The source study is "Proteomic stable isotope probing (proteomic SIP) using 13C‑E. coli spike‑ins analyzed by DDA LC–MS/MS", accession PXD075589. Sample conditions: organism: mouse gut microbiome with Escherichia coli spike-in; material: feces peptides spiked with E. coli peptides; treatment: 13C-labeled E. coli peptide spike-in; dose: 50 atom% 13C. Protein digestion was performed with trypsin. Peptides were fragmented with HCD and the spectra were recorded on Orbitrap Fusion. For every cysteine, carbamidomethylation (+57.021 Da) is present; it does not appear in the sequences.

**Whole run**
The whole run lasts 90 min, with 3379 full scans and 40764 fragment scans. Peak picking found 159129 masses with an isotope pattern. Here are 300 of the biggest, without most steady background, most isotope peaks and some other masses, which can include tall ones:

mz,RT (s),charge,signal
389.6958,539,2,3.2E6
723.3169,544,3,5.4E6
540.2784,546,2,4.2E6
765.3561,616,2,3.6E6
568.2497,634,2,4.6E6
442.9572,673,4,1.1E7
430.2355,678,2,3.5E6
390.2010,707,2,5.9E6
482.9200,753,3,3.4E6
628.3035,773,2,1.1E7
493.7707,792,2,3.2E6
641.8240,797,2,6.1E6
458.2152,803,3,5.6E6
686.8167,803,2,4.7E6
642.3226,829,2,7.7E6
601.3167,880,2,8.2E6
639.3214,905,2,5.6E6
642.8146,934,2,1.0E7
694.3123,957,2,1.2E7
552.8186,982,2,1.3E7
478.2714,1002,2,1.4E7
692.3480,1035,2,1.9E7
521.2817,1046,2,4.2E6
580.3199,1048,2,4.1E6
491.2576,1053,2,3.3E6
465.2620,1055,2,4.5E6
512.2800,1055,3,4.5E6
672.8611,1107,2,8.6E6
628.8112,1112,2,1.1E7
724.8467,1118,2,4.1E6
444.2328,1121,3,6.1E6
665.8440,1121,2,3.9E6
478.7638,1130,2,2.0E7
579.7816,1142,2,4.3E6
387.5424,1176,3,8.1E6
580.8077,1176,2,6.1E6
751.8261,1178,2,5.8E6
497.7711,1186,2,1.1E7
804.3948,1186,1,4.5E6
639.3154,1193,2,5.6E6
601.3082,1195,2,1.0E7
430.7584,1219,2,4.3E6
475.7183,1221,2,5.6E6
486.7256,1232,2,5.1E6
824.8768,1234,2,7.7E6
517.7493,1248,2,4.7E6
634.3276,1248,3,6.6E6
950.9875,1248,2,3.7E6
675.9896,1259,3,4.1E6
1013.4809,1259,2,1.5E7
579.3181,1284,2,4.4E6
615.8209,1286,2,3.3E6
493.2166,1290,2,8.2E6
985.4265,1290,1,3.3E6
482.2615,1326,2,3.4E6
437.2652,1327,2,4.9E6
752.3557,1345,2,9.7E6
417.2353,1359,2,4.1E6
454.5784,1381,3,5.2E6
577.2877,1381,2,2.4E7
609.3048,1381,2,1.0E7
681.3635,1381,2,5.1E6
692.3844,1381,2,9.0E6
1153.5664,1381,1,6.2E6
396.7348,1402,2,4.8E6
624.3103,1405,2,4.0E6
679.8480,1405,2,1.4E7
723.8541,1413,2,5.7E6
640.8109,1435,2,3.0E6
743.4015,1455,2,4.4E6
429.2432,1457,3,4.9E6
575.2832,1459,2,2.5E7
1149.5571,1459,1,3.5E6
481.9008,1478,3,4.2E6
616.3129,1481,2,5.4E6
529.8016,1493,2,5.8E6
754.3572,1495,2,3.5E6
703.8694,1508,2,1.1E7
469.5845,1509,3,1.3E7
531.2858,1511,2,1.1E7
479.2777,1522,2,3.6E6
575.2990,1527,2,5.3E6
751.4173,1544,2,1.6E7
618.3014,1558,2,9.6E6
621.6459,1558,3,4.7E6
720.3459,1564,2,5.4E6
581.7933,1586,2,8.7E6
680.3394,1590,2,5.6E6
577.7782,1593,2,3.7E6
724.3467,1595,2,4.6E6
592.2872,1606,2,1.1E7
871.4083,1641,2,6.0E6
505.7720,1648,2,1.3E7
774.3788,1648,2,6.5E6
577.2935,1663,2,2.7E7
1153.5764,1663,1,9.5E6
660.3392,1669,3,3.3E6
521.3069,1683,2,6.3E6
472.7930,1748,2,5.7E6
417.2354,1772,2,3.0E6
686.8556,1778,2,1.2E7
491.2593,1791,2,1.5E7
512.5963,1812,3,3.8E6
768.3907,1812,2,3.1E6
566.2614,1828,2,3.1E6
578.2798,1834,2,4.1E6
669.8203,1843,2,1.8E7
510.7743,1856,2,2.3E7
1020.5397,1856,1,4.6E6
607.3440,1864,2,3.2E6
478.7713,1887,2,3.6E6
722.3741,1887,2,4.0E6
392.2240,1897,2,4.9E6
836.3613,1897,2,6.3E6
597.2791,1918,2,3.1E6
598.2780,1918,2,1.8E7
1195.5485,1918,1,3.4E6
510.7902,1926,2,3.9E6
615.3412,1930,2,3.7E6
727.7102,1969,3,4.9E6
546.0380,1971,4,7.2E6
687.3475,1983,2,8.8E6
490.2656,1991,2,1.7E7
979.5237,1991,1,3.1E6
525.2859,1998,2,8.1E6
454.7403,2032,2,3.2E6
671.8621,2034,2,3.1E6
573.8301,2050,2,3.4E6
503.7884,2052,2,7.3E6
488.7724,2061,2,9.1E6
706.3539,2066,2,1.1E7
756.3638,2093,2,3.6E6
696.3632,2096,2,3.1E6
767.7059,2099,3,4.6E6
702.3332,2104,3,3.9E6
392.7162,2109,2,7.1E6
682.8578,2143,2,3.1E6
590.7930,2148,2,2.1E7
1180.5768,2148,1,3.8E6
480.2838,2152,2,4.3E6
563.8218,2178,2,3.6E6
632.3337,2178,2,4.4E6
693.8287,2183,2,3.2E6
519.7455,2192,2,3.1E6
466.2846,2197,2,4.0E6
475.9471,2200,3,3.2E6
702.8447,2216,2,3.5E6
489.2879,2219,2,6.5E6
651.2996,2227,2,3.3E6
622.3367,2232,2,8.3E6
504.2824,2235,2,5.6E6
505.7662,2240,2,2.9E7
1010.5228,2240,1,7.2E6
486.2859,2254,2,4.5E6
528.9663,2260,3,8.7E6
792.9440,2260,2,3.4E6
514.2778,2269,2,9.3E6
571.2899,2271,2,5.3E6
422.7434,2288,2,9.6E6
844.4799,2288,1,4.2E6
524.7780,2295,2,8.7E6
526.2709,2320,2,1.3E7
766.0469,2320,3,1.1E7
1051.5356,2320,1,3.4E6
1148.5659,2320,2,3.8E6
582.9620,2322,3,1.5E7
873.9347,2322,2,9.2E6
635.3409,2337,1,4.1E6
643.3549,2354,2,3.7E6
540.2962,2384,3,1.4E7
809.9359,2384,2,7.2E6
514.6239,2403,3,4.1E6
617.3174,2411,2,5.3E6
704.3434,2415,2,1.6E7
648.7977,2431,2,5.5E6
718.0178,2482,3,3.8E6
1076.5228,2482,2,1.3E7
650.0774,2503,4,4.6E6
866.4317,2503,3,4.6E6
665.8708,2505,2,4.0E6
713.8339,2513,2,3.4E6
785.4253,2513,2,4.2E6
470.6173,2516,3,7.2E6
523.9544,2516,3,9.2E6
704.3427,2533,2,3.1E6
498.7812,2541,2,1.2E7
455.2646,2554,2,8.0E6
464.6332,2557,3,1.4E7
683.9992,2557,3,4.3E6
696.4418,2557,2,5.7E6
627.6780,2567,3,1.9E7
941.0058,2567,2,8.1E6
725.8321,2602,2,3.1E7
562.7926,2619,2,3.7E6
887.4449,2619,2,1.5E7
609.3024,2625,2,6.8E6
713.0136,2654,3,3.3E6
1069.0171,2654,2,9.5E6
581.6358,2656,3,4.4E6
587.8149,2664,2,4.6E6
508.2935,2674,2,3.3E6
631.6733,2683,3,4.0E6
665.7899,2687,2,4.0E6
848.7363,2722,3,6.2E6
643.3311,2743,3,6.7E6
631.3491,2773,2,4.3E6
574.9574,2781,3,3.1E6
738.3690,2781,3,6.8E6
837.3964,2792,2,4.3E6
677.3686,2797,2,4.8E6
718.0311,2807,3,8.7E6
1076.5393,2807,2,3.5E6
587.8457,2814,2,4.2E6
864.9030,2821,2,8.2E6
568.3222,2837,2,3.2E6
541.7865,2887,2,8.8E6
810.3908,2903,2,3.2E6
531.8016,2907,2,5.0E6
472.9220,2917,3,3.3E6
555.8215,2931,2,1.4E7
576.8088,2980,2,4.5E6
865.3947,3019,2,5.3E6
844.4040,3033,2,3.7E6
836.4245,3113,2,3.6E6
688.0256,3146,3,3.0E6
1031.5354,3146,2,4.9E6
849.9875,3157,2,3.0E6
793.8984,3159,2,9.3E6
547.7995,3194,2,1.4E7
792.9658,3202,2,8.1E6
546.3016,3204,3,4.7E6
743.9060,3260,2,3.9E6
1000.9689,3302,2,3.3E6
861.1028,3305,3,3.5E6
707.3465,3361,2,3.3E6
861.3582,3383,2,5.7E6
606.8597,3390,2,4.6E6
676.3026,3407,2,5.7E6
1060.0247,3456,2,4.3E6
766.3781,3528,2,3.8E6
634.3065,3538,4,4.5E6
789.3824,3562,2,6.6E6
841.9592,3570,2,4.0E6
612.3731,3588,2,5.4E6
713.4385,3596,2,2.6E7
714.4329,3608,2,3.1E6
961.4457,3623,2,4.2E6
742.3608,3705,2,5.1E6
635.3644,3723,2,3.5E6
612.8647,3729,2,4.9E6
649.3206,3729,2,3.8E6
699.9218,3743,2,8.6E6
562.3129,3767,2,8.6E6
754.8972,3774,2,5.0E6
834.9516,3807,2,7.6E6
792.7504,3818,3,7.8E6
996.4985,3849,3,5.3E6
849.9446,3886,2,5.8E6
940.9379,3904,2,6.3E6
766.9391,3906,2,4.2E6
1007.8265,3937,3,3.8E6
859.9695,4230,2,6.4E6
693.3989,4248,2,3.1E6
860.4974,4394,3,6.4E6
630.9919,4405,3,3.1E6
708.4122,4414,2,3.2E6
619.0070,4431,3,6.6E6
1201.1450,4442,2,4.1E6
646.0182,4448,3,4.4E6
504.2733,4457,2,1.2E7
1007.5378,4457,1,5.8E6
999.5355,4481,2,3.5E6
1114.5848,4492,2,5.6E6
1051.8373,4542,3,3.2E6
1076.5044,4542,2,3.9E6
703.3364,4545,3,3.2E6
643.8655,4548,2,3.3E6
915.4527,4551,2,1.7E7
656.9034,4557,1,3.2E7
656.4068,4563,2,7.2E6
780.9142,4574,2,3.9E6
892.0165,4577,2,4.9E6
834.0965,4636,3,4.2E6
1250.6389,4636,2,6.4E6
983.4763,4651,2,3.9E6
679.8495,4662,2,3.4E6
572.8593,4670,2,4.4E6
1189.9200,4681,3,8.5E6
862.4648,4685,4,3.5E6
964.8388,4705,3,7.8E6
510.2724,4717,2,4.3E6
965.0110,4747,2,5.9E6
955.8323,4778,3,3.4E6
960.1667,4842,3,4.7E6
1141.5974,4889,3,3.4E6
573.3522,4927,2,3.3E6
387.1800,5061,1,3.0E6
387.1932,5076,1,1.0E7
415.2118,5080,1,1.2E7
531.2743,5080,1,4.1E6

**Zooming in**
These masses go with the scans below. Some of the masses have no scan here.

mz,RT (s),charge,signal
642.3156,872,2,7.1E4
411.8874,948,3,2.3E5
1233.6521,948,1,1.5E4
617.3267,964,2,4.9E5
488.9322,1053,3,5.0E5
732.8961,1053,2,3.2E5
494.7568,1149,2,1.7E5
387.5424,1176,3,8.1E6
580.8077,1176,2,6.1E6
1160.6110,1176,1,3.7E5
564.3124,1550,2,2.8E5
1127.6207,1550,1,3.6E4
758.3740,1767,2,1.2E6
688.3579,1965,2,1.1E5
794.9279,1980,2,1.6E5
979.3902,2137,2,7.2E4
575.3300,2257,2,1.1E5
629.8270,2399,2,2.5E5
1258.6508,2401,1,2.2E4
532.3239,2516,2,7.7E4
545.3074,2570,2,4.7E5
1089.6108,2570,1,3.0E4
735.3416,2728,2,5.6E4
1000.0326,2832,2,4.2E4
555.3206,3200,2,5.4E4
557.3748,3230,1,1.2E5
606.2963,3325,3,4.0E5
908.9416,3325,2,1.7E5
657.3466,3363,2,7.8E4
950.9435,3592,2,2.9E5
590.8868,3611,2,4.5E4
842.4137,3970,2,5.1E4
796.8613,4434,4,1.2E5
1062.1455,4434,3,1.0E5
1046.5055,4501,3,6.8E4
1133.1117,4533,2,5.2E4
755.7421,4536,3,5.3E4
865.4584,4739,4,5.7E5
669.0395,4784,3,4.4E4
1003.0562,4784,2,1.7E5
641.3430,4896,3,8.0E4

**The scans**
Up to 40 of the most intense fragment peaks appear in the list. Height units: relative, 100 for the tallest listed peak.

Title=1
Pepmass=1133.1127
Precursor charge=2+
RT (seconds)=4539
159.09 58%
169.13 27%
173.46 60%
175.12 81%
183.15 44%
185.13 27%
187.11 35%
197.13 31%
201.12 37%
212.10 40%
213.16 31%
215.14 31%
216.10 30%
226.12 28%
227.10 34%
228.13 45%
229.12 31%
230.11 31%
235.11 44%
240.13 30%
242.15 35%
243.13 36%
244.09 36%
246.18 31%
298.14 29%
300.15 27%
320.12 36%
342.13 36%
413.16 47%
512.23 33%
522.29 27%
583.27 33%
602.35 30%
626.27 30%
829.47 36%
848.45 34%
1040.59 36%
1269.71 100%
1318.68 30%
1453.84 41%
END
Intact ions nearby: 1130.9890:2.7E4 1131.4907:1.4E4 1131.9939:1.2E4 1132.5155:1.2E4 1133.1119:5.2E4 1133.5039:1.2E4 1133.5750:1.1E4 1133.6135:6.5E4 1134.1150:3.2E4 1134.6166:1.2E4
ID: SVNPDEAVAIGAAIQGGILAGDVK, 0.90
Identified fragments: 1269.71 = y14, 1453.84 = y16, 829.47 = y9, 187.11 = b2, 246.18 = y2, 602.35 = y6

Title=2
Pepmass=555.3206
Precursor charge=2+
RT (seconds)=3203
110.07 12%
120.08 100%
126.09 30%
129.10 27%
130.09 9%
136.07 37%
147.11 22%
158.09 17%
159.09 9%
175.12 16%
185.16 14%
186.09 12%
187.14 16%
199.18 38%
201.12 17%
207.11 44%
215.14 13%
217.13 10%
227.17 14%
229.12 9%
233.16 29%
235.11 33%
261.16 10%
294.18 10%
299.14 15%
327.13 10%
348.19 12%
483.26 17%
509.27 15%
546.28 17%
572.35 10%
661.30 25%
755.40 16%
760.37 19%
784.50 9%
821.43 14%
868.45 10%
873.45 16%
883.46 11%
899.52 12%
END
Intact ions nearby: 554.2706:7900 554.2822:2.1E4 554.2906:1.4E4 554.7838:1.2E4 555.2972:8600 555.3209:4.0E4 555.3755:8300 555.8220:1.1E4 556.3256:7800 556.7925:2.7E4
ID: LLQFVSQFK, 0.99
Identified fragments: 120.08 = imm. F, 199.18 = a2, 129.10 = y1-H2O, 147.11 = y1, 755.40 = y6, 509.27 = y4, 227.17 = b2, 883.46 = y7, 294.18 = y2, 130.09 = y1-NH3

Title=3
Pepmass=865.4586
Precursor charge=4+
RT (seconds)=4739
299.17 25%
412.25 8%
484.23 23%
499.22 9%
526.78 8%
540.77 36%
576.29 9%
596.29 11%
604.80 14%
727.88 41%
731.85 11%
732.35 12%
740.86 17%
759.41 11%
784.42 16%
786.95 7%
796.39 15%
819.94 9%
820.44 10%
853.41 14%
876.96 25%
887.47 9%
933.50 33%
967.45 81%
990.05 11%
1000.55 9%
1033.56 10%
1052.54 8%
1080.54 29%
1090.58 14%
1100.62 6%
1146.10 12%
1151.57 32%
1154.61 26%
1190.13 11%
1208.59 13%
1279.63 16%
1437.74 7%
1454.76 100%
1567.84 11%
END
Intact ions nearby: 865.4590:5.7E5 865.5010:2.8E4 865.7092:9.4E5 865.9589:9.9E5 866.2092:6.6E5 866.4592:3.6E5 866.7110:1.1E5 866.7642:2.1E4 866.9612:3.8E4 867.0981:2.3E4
ID: no confident match

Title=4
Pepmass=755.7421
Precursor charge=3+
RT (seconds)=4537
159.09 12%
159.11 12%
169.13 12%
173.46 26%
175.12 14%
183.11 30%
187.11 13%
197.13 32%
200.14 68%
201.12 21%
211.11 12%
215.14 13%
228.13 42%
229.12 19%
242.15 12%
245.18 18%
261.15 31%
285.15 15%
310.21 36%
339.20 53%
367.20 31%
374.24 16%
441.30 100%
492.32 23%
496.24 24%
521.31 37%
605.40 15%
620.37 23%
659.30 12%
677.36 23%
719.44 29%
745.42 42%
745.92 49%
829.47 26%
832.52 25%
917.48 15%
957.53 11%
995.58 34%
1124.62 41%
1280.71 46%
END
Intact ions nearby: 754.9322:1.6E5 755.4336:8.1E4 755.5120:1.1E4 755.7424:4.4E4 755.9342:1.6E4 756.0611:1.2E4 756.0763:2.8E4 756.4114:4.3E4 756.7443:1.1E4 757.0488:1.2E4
ID: SVNPDEAVAIGAAIQGGILAGDVK, 0.60
Identified fragments: 1124.62 = y12-NH3, 829.47 = y9, 187.11 = b2, 159.11 = a2, 957.53 = y10

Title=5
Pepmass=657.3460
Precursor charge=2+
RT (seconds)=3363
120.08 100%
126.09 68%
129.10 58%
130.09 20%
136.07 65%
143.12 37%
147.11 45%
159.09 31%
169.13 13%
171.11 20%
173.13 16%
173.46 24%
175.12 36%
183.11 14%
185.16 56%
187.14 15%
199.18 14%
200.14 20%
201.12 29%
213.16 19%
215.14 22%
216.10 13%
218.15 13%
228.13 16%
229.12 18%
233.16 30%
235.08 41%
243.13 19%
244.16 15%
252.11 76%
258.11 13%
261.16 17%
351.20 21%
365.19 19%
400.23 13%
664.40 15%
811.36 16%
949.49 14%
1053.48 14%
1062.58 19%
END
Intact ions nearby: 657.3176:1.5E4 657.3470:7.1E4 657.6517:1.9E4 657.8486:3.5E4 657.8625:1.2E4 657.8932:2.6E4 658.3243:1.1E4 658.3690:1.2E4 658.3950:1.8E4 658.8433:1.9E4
ID: NHLQDILEGFK, 0.90
Identified fragments: 120.08 = imm. F, 252.11 = b2, 129.10 = y1-H2O, 147.11 = y1, 235.08 = b2-NH3, 351.20 = y3, 130.09 = y1-NH3, 365.19 = b3, 1062.58 = y9, 949.49 = y8

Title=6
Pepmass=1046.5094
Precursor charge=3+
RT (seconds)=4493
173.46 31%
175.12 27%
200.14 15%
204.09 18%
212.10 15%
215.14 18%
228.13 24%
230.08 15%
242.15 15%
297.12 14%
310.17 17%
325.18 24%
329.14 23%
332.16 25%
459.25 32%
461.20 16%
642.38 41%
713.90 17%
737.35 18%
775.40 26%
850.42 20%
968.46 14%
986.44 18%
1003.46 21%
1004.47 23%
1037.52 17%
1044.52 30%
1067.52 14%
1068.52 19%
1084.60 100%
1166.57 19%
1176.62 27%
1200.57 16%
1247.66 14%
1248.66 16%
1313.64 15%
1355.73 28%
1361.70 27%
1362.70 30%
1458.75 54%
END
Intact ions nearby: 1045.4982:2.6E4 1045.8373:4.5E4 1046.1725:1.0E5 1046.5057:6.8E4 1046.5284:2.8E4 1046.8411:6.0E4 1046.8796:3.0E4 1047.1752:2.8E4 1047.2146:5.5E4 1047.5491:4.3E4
ID: YPAYEILQQNGSDITEFEYVSHQIYK with an M+2 precursor, 0.75; alternatively YPAYEILQQN[Deamidated]GSDITEFEYVSHQIYK with an M+1 precursor, 0.15
Deamidation and a 13C precursor both add about 1 Da.
Identified fragments, assuming the first: 775.40 = y6, 332.16 = b3, 850.42 = b7, 1166.57 = y9, 737.35 = b6, 310.17 = y2, 1037.52 = y8, 1313.64 = y10

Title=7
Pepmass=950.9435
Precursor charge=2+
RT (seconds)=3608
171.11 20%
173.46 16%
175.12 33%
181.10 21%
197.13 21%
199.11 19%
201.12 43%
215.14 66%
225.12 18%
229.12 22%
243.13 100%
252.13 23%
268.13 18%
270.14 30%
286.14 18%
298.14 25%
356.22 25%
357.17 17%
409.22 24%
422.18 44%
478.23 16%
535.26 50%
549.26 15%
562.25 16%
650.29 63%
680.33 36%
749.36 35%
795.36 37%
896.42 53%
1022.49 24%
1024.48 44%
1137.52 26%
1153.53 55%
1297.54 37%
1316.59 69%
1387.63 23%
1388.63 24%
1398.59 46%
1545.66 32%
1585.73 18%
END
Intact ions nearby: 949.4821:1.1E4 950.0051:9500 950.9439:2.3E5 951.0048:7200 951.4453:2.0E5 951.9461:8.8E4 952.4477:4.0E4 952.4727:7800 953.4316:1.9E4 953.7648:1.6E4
ID: EVSPTAYEQFVDICSR, 0.99
Identified fragments: 1316.59 = y10, 650.29 = y5, 1153.53 = y9, 896.42 = y7, 535.26 = y4, 1024.48 = y8, 422.18 = y3, 201.12 = a2, 749.36 = y6, 175.12 = y1, 270.14 = internal PTA, 298.14 = b3-H2O, 1388.63 = y11 isotope, 1387.63 = y11, 252.13 = internal PTA-H2O, 229.12 = b2, 181.10 = internal PT-H2O, 171.11 = internal PT-CO, 199.11 = internal PT, 1585.73 = y13, 268.13 = internal SPT-H2O, 286.14 = internal SPT, 357.17 = internal SPTA, 562.25 = internal PTAYE

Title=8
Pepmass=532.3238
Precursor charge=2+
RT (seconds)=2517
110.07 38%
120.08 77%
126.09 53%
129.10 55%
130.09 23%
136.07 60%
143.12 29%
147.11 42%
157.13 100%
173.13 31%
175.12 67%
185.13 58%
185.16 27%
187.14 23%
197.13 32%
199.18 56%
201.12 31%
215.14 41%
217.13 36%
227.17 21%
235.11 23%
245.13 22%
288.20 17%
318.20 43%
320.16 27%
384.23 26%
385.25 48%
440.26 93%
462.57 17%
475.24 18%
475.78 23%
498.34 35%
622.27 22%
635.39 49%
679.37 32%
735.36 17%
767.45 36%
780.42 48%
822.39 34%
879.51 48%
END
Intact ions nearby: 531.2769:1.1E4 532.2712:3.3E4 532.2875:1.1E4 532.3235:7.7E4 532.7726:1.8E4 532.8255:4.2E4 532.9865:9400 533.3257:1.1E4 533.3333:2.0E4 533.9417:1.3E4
ID: IAPFHLPIR, 0.99
Identified fragments: 157.13 = a2, 440.26 = y7(2+), 120.08 = imm. F, 175.12 = y1, 185.13 = b2, 635.39 = y5, 385.25 = y3, 879.51 = y7, 318.20 = y5(2+), 110.07 = imm. H, 217.13 = internal PF-CO, 498.34 = y4, 475.78 = y8(2+), 245.13 = internal PF, 288.20 = y2

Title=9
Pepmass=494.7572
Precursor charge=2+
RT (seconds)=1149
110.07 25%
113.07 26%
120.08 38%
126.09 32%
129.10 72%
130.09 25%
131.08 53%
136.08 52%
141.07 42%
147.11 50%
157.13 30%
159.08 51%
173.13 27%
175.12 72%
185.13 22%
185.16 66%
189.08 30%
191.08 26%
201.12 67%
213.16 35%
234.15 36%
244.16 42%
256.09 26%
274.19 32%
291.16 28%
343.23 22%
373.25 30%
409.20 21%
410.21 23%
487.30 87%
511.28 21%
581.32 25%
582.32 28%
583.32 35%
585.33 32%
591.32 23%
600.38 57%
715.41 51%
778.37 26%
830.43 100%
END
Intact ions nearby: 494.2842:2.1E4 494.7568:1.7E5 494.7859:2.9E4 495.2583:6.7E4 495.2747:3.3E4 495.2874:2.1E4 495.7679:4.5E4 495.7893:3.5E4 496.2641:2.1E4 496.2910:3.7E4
ID: GTDDLNVVR, 0.99
Identified fragments: 830.43 = y7, 487.30 = y4, 175.12 = y1, 600.38 = y5, 131.08 = a2, 715.41 = y6, 159.08 = b2, 141.07 = b2-H2O, 274.19 = y2, 373.25 = y3, 256.09 = b3-H2O

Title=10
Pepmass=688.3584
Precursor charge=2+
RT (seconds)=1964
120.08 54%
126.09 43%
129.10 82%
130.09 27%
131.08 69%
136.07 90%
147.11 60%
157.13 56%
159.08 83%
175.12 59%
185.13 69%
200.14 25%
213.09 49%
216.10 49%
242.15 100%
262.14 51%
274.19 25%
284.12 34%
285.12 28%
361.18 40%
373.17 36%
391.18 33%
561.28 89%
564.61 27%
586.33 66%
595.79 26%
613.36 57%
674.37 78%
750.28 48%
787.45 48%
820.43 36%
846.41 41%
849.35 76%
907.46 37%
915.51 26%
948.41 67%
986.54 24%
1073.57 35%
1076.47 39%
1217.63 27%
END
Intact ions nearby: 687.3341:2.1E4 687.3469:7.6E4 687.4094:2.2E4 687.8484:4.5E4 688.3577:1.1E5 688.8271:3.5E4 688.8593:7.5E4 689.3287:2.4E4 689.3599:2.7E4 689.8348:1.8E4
ID: SAGSSAQILGIEDK, 0.99
Identified fragments: 561.28 = y5, 159.08 = b2, 129.10 = y1-H2O, 674.37 = y6, 131.08 = a2, 147.11 = y1, 262.14 = y2, 216.10 = b3, 787.45 = y7, 373.17 = y3-H2O, 1073.57 = y10, 391.18 = y3, 285.12 = b4-H2O, 130.09 = y1-NH3, 1217.63 = y12, 915.51 = y8, 986.54 = y9
Another precursor seems to contribute: GEPDASSFPSGGLR/2 at m/z 688.83, with 175.12 = y1, 284.12 = b3, 586.33 = y6, 820.43 = y8, 907.46 = y9

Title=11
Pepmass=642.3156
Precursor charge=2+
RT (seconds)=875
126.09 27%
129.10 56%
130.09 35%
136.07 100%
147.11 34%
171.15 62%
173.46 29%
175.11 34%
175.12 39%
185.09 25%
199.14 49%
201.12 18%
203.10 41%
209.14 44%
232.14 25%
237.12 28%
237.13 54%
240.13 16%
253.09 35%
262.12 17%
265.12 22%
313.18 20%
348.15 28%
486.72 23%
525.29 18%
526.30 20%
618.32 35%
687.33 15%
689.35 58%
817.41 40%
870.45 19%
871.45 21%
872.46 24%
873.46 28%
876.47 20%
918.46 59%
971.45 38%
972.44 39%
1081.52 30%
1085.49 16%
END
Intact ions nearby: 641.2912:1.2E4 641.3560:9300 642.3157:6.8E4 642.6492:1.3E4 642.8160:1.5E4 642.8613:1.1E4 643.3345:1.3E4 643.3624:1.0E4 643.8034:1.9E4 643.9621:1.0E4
ID: TTYTQATQ[Deamidated]NVR, 0.60; alternatively TTYTQATQN[Deamidated]VR, 0.40
The fragments leave the site open.
Identified fragments, assuming the first: 136.07 = imm. Y, 918.46 = y8, 689.35 = y6, 203.10 = b2, 817.41 = y7, 175.12 = y1, 618.32 = y5, 175.11 = a2, 1081.52 = y9, 348.15 = b3-H2O, 185.09 = b2-H2O

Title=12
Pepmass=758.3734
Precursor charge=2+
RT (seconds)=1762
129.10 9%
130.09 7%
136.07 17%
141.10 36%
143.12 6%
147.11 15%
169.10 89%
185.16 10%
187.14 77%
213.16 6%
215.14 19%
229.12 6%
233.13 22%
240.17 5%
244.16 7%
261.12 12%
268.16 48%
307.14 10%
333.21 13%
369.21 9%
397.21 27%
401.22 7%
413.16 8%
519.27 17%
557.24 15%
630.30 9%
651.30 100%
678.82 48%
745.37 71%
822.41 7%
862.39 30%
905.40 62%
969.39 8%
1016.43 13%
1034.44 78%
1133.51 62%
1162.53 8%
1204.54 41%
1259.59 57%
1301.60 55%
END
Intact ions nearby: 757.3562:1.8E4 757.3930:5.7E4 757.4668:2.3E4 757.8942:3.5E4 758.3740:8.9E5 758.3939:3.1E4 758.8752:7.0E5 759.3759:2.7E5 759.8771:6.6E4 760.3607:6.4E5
ID: TLPAVECPEGESVK, 0.99
Identified fragments: 651.30 = y12(2+), 169.10 = internal PA, 1034.44 = y9, 187.14 = a2, 745.37 = y7, 1133.51 = y10, 905.40 = y8, 1301.60 = y12, 268.16 = internal PAV, 1204.54 = y11, 141.10 = internal PA-CO, 397.21 = internal PAVE, 215.14 = b2, 519.27 = y5, 147.11 = y1, 557.24 = internal PAVEC, 333.21 = y3, 1016.43 = y9-H2O, 129.10 = y1-H2O, 413.16 = internal PEGE, 130.09 = y1-NH3, 229.12 = internal VE

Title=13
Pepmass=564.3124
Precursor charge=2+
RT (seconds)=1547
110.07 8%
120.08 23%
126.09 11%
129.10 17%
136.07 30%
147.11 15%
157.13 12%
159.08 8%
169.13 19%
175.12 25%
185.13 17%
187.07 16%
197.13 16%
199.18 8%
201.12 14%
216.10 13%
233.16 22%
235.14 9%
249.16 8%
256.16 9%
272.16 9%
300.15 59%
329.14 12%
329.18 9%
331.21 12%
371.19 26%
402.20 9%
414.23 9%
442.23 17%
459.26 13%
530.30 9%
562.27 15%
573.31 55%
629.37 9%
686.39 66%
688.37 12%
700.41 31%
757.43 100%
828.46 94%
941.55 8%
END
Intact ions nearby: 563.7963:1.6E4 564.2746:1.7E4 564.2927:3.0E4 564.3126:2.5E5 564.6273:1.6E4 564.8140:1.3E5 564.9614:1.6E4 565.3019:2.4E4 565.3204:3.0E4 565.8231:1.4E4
ID: ADIQLQGNIR, 0.85
Identified fragments: 828.46 = y7, 300.15 = b3, 700.41 = y6, 175.12 = y1, 187.07 = b2, 459.26 = y4, 272.16 = a3, 159.08 = a2, 941.55 = y8

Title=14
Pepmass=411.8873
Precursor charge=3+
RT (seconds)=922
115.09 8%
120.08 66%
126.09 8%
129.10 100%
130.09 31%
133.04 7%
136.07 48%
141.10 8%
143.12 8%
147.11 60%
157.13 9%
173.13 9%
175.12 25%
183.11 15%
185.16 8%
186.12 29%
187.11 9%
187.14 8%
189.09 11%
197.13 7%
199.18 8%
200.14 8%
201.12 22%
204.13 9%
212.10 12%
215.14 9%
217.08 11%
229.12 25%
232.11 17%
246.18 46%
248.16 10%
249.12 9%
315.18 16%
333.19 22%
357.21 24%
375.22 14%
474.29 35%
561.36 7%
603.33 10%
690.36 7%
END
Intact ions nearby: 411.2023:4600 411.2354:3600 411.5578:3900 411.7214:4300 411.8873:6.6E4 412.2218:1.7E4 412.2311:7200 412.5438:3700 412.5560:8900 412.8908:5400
ID: GKFPNSEVEVK, 0.99
Identified fragments: 129.10 = y1-H2O, 120.08 = imm. F, 147.11 = y1, 246.18 = y2, 474.29 = y4, 130.09 = y1-NH3, 186.12 = b2, 229.12 = internal EV, 357.21 = y3-H2O, 333.19 = b3, 201.12 = internal EV-CO, 315.18 = b3-H2O, 375.22 = y3, 212.10 = internal PN, 189.09 = internal SE-CO, 217.08 = internal SE, 603.33 = y5, 690.36 = y6

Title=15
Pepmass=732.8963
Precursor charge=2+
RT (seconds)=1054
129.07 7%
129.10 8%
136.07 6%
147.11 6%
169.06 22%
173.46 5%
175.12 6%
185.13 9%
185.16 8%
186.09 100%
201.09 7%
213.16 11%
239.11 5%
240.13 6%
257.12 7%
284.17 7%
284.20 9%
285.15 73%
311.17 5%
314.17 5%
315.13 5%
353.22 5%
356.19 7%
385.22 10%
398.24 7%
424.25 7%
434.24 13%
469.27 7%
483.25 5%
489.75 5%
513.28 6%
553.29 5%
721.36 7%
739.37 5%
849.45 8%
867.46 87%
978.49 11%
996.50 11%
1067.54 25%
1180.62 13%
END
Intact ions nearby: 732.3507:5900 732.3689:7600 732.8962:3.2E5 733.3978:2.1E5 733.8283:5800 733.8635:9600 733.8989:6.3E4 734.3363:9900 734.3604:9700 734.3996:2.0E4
ID: GQVLAEPGSIQTHK, 0.99
Identified fragments: 186.09 = b2, 867.46 = y8, 285.15 = b3, 1067.54 = y10, 169.06 = b2-NH3, 1180.62 = y11, 434.24 = y8(2+), 996.50 = y9, 213.16 = internal VL, 978.49 = y9-H2O, 385.22 = y3, 185.13 = internal LA, 284.20 = internal VLA, 129.10 = y1-H2O, 185.16 = internal VL-CO, 849.45 = y8-H2O, 398.24 = b4, 201.09 = internal AE, 284.17 = y2, 469.27 = b5, 147.11 = y1, 513.28 = y4, 489.75 = y9-H2O(2+), 314.17 = internal LAE, 239.11 = internal TH, 483.25 = internal PGSIQ

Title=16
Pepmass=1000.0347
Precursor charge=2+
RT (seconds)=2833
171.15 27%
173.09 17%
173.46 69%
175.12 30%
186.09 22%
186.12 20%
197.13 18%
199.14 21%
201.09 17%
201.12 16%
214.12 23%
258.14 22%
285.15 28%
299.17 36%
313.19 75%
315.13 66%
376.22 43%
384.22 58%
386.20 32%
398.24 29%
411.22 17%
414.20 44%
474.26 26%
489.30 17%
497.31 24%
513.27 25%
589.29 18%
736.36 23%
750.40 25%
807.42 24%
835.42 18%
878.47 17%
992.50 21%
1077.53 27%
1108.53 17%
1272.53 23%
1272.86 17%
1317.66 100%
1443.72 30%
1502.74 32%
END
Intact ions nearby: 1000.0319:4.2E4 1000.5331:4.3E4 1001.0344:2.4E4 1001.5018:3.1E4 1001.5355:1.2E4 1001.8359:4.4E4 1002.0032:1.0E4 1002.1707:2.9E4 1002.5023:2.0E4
ID: VVNALGQPIDGQGPIEYTK, 0.99
Identified fragments: 1317.66 = y12, 313.19 = b3, 384.22 = b4, 414.20 = internal IDGQ, 299.17 = internal NAL, 1502.74 = y14, 398.24 = internal VNAL, 285.15 = internal VNA, 171.15 = a2, 750.40 = y6, 807.42 = y7, 497.31 = b5, 199.14 = b2, 992.50 = y9, 835.42 = y16-NH3(2+), 411.22 = y3

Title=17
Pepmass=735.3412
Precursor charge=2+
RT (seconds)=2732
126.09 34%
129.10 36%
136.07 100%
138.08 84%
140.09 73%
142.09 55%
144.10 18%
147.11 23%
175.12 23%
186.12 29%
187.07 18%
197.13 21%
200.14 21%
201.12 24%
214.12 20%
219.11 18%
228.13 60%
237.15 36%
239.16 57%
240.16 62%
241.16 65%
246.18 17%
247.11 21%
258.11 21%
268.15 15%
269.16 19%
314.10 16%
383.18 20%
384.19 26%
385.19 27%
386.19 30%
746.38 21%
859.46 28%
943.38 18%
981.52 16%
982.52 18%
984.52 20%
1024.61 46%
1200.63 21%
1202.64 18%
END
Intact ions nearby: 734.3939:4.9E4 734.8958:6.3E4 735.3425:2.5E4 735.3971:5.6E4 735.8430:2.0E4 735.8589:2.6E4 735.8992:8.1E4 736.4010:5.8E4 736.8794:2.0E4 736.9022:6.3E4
ID: INIWAGTYEDCK, 0.90
Identified fragments: 136.07 = imm. Y, 228.13 = b2, 129.10 = y1-H2O, 147.11 = y1, 200.14 = a2, 943.38 = y8

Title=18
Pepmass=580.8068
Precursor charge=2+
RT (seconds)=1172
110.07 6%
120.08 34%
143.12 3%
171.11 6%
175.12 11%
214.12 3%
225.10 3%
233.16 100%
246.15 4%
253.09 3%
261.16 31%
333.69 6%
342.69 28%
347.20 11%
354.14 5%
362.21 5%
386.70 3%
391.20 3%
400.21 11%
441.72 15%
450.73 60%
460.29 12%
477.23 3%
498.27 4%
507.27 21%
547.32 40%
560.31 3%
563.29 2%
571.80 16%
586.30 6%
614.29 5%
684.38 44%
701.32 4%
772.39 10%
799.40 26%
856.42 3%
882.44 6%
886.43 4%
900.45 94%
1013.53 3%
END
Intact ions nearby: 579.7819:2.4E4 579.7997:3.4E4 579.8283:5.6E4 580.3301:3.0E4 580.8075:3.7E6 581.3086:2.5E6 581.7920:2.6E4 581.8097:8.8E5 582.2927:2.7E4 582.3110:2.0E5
ID: FITDHSITAR, 0.99
Identified fragments: 233.16 = a2, 900.45 = y8, 450.73 = y8(2+), 684.38 = y6, 547.32 = y5, 120.08 = imm. F, 261.16 = b2, 342.69 = y6(2+), 799.40 = y7, 507.27 = y9(2+), 571.80 = p-H2O(2+), 441.72 = y8-H2O(2+), 460.29 = y4, 175.12 = y1, 400.21 = y7(2+), 347.20 = y3, 110.07 = imm. H, 586.30 = a5, 333.69 = y6-H2O(2+), 882.44 = y8-H2O, 354.14 = internal TDH, 362.21 = b3, 614.29 = b5, 498.27 = y9-H2O(2+), 701.32 = b6, 246.15 = y2, 1013.53 = y9, 391.20 = y7-H2O(2+), 225.10 = internal HS, 477.23 = b4, 253.09 = internal DH

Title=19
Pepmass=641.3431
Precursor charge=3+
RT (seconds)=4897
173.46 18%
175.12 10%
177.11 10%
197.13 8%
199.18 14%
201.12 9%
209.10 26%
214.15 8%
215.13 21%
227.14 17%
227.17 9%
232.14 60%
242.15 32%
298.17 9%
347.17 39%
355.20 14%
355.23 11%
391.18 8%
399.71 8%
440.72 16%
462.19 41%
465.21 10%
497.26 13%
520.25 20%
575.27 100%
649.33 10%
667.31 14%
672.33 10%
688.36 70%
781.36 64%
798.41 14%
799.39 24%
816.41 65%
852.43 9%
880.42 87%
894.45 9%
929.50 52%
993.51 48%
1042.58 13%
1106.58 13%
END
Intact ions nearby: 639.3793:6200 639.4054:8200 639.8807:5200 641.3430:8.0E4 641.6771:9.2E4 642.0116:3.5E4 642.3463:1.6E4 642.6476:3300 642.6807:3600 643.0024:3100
ID: AHPDVFNVLLQILDDGR, 0.99
Identified fragments: 575.27 = y5, 880.42 = b8, 688.36 = y6, 816.41 = y7, 781.36 = b7, 232.14 = y2, 929.50 = y8, 993.51 = b9, 462.19 = y4, 347.17 = y3, 242.15 = internal LQ, 209.10 = b2, 799.39 = y7-NH3, 520.25 = b5, 440.72 = b8(2+), 798.41 = y7-H2O, 199.18 = internal LL-CO, 667.31 = b6, 1042.58 = y9, 1106.58 = b10, 497.26 = b9(2+), 355.23 = internal LLQ, 175.12 = y1, 672.33 = internal PDVFNV, 227.17 = internal LL, 852.43 = a8, 214.15 = internal LQ-CO, 391.18 = b7(2+), 399.71 = y7-H2O(2+)

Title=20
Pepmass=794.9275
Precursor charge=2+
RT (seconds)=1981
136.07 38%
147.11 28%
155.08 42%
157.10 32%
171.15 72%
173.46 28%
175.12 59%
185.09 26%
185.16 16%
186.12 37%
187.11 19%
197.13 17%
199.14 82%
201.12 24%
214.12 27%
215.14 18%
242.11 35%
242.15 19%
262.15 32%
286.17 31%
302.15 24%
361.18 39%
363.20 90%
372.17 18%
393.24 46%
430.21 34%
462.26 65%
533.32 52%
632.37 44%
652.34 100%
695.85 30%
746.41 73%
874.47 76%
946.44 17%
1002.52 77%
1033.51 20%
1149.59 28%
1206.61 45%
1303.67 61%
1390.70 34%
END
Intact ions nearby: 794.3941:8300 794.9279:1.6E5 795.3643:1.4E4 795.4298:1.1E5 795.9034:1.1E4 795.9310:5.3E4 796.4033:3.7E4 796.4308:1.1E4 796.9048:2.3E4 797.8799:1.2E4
ID: VVSPGFQQNGIVTSR, 0.99
Identified fragments: 652.34 = y12(2+), 363.20 = y3, 199.14 = b2, 1002.52 = y9, 874.47 = y8, 746.41 = y7, 171.15 = a2, 462.26 = y4, 1303.67 = y12, 175.12 = y1, 1206.61 = y11, 632.37 = y6, 155.08 = internal PG, 242.11 = internal SPG, 430.21 = internal PGFQ, 1390.70 = y13, 157.10 = internal SP-CO, 262.15 = y2, 286.17 = b3, 695.85 = y13(2+), 1149.59 = y10, 185.09 = internal SP, 201.12 = internal VT, 302.15 = internal PGF, 187.11 = internal VS

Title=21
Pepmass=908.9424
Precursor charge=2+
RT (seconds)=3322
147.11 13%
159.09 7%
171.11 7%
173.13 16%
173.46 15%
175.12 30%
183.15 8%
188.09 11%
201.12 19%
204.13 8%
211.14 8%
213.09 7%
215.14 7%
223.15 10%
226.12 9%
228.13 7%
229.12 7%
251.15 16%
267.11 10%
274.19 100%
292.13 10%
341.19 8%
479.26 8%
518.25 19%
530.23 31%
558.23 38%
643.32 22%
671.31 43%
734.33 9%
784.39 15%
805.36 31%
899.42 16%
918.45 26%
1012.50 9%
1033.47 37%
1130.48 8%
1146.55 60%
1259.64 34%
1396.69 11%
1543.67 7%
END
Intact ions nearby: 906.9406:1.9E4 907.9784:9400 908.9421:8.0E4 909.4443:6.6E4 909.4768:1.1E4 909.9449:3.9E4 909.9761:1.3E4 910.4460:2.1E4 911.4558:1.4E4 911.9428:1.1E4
ID: AGYEHLLDIATDEDVR, 0.99
Identified fragments: 274.19 = y2, 1146.55 = y10, 671.31 = b6, 558.23 = b5, 1033.47 = y9, 1259.64 = y11, 805.36 = y7, 530.23 = a5, 175.12 = y1, 918.45 = y8, 643.32 = a6, 201.12 = internal LD-CO, 518.25 = y4, 899.42 = b8, 251.15 = internal HL, 784.39 = b7, 1396.69 = y12, 223.15 = internal HL-CO, 267.11 = internal EH, 292.13 = b3, 1012.50 = b9, 734.33 = y6, 479.26 = internal HLLD, 1543.67 = b14, 229.12 = internal LD

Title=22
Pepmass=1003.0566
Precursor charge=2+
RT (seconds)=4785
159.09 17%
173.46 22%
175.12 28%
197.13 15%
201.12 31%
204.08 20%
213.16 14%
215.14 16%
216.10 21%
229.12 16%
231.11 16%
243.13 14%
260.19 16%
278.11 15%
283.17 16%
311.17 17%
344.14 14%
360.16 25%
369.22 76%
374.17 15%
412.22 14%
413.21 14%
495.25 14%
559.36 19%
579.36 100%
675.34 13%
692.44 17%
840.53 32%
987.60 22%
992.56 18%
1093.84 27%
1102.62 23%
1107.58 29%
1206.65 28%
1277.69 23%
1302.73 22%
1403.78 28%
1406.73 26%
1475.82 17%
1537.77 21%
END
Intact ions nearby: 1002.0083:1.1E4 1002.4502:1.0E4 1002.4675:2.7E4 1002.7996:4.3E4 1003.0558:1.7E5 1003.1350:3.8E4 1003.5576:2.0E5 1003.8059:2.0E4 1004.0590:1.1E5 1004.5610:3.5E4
ID: AGSITTATSLDFPALWLLK, 0.90
Identified fragments: 840.53 = y7, 1403.78 = y12, 1102.62 = y9, 1302.73 = y11, 987.60 = y8, 216.10 = b3, 559.36 = y4, 311.17 = b4-H2O, 159.09 = imm. W, 260.19 = y2, 412.22 = b5-H2O

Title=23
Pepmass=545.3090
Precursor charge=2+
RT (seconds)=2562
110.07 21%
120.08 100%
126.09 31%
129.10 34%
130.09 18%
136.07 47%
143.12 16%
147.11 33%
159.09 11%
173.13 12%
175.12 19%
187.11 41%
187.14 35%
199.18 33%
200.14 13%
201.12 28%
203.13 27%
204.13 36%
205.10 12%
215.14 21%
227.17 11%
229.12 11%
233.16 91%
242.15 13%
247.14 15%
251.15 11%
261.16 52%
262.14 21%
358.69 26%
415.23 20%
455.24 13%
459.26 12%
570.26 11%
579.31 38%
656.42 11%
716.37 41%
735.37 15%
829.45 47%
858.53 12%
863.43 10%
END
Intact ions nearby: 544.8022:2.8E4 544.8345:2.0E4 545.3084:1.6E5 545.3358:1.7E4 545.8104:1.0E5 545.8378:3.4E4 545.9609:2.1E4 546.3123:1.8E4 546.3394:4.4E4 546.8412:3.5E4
ID: FIIHGFIDK, 0.99
Identified fragments: 120.08 = imm. F, 233.16 = a2, 261.16 = b2, 829.45 = y7, 716.37 = y6, 579.31 = y5, 129.10 = y1-H2O, 147.11 = y1, 199.18 = internal II-CO, 201.12 = internal ID-CO, 358.69 = y6(2+), 110.07 = imm. H, 262.14 = y2, 415.23 = y7(2+), 130.09 = y1-NH3, 455.24 = internal IHGF, 205.10 = internal GF, 229.12 = internal ID, 251.15 = internal IH, 227.17 = internal II

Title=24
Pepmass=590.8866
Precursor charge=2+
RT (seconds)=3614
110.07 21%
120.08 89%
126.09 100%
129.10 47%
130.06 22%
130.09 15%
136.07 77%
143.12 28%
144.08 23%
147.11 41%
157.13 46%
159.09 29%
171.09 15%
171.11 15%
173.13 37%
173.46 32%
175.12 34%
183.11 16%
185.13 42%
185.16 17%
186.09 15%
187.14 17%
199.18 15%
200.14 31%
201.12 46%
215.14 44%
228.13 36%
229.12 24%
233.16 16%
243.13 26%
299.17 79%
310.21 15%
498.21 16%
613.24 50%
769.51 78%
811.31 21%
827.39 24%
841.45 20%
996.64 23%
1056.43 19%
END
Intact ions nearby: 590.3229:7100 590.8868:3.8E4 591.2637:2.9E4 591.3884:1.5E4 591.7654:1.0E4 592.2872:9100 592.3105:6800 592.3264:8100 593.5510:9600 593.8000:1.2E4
ID: unidentified

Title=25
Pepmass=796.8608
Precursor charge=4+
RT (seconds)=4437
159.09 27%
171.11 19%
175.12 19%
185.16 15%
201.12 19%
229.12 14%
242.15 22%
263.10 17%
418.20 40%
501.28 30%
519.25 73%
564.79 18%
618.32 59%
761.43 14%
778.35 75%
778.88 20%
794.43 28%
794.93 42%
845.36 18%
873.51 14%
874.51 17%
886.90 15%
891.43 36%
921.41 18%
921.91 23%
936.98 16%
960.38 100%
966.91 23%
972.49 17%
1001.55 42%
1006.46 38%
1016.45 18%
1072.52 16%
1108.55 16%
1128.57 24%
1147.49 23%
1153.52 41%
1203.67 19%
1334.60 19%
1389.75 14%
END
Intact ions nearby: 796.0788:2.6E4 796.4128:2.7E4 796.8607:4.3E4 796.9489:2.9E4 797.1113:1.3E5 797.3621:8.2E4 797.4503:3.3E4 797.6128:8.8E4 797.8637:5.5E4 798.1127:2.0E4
ID: SACHEFLDPKPFLDDCVFDLCVTGGER, 0.90
Identified fragments: 960.38 = b8, 778.35 = y7, 519.25 = y5, 618.32 = y6, 1153.52 = y10, 418.20 = y4, 1006.46 = y9, 891.43 = y8, 1147.49 = b19(2+), 966.91 = b16(2+), 201.12 = internal VT, 175.12 = y1, 845.36 = b7, 1016.45 = b17(2+), 263.10 = internal FD, 886.90 = b15(2+), 229.12 = internal LD

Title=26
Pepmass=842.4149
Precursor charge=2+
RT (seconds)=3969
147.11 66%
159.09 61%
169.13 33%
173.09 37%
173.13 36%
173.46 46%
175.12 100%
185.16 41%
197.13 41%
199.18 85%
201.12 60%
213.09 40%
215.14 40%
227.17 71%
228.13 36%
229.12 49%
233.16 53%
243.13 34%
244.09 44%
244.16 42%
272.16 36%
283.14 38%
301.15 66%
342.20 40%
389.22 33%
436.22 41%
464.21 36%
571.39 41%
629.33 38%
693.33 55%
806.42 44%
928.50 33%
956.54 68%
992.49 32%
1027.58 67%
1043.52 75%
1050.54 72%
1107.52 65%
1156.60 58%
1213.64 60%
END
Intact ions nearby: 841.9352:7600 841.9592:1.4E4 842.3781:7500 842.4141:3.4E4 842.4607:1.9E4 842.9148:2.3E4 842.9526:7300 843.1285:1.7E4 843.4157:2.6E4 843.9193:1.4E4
ID: VSNYIDWINSVM[Oxidation]AR, 0.99
Identified fragments: 175.12 = y1, 1043.52 = y9-CH4SO, 301.15 = b3, 1107.52 = y9, 159.09 = imm. W, 1156.60 = y10-CH4SO, 693.33 = y6, 806.42 = y7, 436.22 = a4, 283.14 = b3-H2O, 629.33 = y6-CH4SO, 464.21 = b4, 928.50 = y8-CH4SO, 992.49 = y8

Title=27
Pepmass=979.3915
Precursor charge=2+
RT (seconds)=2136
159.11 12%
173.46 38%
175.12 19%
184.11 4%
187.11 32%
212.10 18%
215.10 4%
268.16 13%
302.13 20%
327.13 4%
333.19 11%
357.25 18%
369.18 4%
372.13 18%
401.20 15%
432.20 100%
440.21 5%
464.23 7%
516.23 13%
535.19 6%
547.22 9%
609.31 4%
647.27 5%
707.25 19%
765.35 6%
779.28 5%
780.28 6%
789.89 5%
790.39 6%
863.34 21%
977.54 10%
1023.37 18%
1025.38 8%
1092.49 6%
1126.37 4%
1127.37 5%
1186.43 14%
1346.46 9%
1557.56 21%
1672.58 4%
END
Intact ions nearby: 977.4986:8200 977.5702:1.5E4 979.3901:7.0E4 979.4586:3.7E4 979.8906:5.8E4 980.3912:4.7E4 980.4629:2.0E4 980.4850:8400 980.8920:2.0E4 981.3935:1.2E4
ID: VSVDPNCYCGVCDPCR, 0.99
Identified fragments: 432.20 = y3, 187.11 = b2, 863.34 = y7, 1557.56 = y12, 302.13 = internal SVD, 707.25 = y5, 175.12 = y1, 212.10 = internal PN, 372.13 = internal PNC, 1023.37 = y8, 401.20 = b4, 1186.43 = y9, 268.16 = b3-H2O, 159.11 = a2, 1346.46 = y10, 547.22 = y4, 535.19 = internal PNCY, 779.28 = y12(2+), 327.13 = internal DPN, 215.10 = internal VD, 1672.58 = y13, 184.11 = internal PN-CO

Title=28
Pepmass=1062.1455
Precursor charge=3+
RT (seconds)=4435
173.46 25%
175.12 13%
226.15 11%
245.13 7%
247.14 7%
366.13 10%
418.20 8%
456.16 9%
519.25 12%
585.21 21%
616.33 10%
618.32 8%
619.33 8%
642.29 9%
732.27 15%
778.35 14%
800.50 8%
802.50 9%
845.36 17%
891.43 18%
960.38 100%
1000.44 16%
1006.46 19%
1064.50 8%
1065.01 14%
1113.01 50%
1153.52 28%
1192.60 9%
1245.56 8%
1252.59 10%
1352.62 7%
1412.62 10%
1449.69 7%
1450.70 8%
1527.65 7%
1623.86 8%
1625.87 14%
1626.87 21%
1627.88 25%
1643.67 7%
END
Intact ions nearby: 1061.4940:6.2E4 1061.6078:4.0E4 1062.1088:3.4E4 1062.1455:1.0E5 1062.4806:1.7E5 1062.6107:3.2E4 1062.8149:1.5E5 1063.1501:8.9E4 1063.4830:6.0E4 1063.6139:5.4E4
The same neutral mass as scan 25, at another charge and at about the same time. The peaks in common include that scan's y1, y4, y5, y6, y7, y8, y9 and y10.
ID: SACHEFLDPKPFLDDCVFDLCVTGGER, 0.99
Identified fragments: 960.38 = b8, 1113.01 = y19(2+), 1153.52 = y10, 585.21 = b5, 1006.46 = y9, 891.43 = y8, 845.36 = b7, 1000.44 = y17(2+), 732.27 = b6, 778.35 = y7, 175.12 = y1, 519.25 = y5, 226.15 = internal PK, 1412.62 = y12, 1252.59 = y11, 456.16 = b4, 418.20 = y4, 618.32 = y6, 1064.50 = y18(2+), 245.13 = internal PF, 1527.65 = y13, 247.14 = internal VF

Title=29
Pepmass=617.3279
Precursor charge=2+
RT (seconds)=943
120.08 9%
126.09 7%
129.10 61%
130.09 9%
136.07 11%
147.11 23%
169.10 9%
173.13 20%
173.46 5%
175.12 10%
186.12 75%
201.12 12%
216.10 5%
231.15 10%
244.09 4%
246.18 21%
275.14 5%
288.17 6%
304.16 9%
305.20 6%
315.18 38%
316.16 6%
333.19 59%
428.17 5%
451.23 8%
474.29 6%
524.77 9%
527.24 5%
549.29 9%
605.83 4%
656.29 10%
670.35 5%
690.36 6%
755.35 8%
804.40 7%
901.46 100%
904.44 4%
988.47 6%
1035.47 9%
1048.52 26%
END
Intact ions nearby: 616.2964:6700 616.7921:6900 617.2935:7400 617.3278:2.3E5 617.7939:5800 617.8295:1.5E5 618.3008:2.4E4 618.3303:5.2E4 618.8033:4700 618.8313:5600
Same neutral mass as scan 14, in a different charge state and at about the same time. The peaks in common include scan 14's b2, b3, y1, y2, y4 and y6.
ID: GKFPNSEVEVK, 0.99
Identified fragments: 901.46 = y8, 186.12 = b2, 129.10 = y1-H2O, 333.19 = b3, 315.18 = b3-H2O, 1048.52 = y9, 147.11 = y1, 246.18 = y2, 656.29 = internal PNSEVE, 120.08 = imm. F, 130.09 = y1-NH3, 169.10 = b2-NH3, 524.77 = y9(2+), 451.23 = y8(2+), 804.40 = y7, 474.29 = y4, 988.47 = b9, 305.20 = a3, 316.16 = b6(2+), 690.36 = y6, 527.24 = internal PNSEV, 428.17 = internal PNSE

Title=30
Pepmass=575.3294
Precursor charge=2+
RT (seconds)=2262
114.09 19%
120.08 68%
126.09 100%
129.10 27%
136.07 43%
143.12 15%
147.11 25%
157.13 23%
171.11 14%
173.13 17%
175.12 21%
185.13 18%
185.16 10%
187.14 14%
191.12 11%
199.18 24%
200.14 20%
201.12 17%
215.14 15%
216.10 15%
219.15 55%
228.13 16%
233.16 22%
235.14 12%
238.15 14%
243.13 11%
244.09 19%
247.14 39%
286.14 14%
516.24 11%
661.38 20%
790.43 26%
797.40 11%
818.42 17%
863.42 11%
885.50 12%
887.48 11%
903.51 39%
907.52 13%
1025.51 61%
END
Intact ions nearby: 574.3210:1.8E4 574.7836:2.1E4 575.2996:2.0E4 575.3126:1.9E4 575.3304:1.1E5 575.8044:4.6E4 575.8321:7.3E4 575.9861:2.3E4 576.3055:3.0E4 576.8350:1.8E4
ID: VFLETAGSVVK, 0.90
Identified fragments: 120.08 = imm. F, 219.15 = a2, 903.51 = y9, 247.14 = b2, 129.10 = y1-H2O, 790.43 = y8, 147.11 = y1, 661.38 = y7, 216.10 = internal AGS, 885.50 = y9-H2O

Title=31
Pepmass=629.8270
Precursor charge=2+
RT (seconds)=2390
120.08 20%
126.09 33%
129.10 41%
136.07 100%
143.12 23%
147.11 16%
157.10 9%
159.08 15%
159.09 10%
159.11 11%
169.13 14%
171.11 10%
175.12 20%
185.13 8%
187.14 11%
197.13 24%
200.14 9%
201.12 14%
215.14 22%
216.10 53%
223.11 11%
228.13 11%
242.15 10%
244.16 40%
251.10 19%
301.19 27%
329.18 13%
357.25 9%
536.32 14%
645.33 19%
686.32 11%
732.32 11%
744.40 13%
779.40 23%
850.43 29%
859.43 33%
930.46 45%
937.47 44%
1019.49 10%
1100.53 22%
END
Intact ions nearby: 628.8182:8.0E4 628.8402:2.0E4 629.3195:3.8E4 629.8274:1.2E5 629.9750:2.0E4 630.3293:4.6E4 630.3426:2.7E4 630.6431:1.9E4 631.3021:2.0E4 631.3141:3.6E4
ID: TGGLADVCGALPK, 0.99
Identified fragments: 216.10 = b3, 930.46 = y9, 129.10 = y1-H2O, 244.16 = y2, 859.43 = y8, 301.19 = a4, 645.33 = y6, 147.11 = y1, 159.08 = b2, 329.18 = b4, 744.40 = y7, 228.13 = internal GGL, 242.15 = internal GLA, 357.25 = y3
Another precursor seems to contribute: GVYSANEFLTR/2 at m/z 628.82, with 157.10 = b2, 175.12 = y1, 536.32 = y4, 779.40 = y6, 850.43 = y7, 937.47 = y8, 1100.53 = y9

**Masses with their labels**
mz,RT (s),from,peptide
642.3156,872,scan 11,TTYTQATQ[Deamidated]NVR (site uncertain)
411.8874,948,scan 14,GKFPNSEVEVK
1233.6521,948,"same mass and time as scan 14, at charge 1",GKFPNSEVEVK
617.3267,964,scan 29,GKFPNSEVEVK
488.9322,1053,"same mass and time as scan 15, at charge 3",GQVLAEPGSIQTHK
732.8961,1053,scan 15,GQVLAEPGSIQTHK
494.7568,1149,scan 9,GTDDLNVVR
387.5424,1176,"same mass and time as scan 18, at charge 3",FITDHSITAR
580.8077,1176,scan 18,FITDHSITAR
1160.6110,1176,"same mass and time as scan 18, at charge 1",FITDHSITAR
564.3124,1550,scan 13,ADIQLQGNIR
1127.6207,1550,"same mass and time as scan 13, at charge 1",ADIQLQGNIR
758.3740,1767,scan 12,TLPAVECPEGESVK
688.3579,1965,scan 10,SAGSSAQILGIEDK
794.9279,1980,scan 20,VVSPGFQQNGIVTSR
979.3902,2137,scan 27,VSVDPNCYCGVCDPCR
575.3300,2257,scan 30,VFLETAGSVVK
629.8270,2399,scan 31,TGGLADVCGALPK
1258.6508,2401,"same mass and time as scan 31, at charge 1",TGGLADVCGALPK
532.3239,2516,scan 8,IAPFHLPIR
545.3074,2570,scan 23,FIIHGFIDK
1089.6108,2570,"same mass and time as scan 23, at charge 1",FIIHGFIDK
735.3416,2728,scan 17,INIWAGTYEDCK
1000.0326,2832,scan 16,VVNALGQPIDGQGPIEYTK
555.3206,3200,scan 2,LLQFVSQFK
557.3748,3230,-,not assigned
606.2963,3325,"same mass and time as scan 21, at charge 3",AGYEHLLDIATDEDVR
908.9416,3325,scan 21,AGYEHLLDIATDEDVR
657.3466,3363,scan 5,NHLQDILEGFK
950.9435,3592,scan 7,EVSPTAYEQFVDICSR
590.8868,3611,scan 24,not assigned
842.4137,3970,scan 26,VSNYIDWINSVM[Oxidation]AR
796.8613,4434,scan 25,SACHEFLDPKPFLDDCVFDLCVTGGER
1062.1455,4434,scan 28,SACHEFLDPKPFLDDCVFDLCVTGGER
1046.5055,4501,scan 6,YPAYEILQQNGSDITEFEYVSHQIYK with an M+2 precursor (uncertain)
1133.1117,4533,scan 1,SVNPDEAVAIGAAIQGGILAGDVK
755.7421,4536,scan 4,SVNPDEAVAIGAAIQGGILAGDVK (uncertain)
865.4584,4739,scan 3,not assigned
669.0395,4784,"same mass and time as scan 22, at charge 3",AGSITTATSLDFPALWLLK
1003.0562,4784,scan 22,AGSITTATSLDFPALWLLK
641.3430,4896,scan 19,AHPDVFNVLLQILDDGR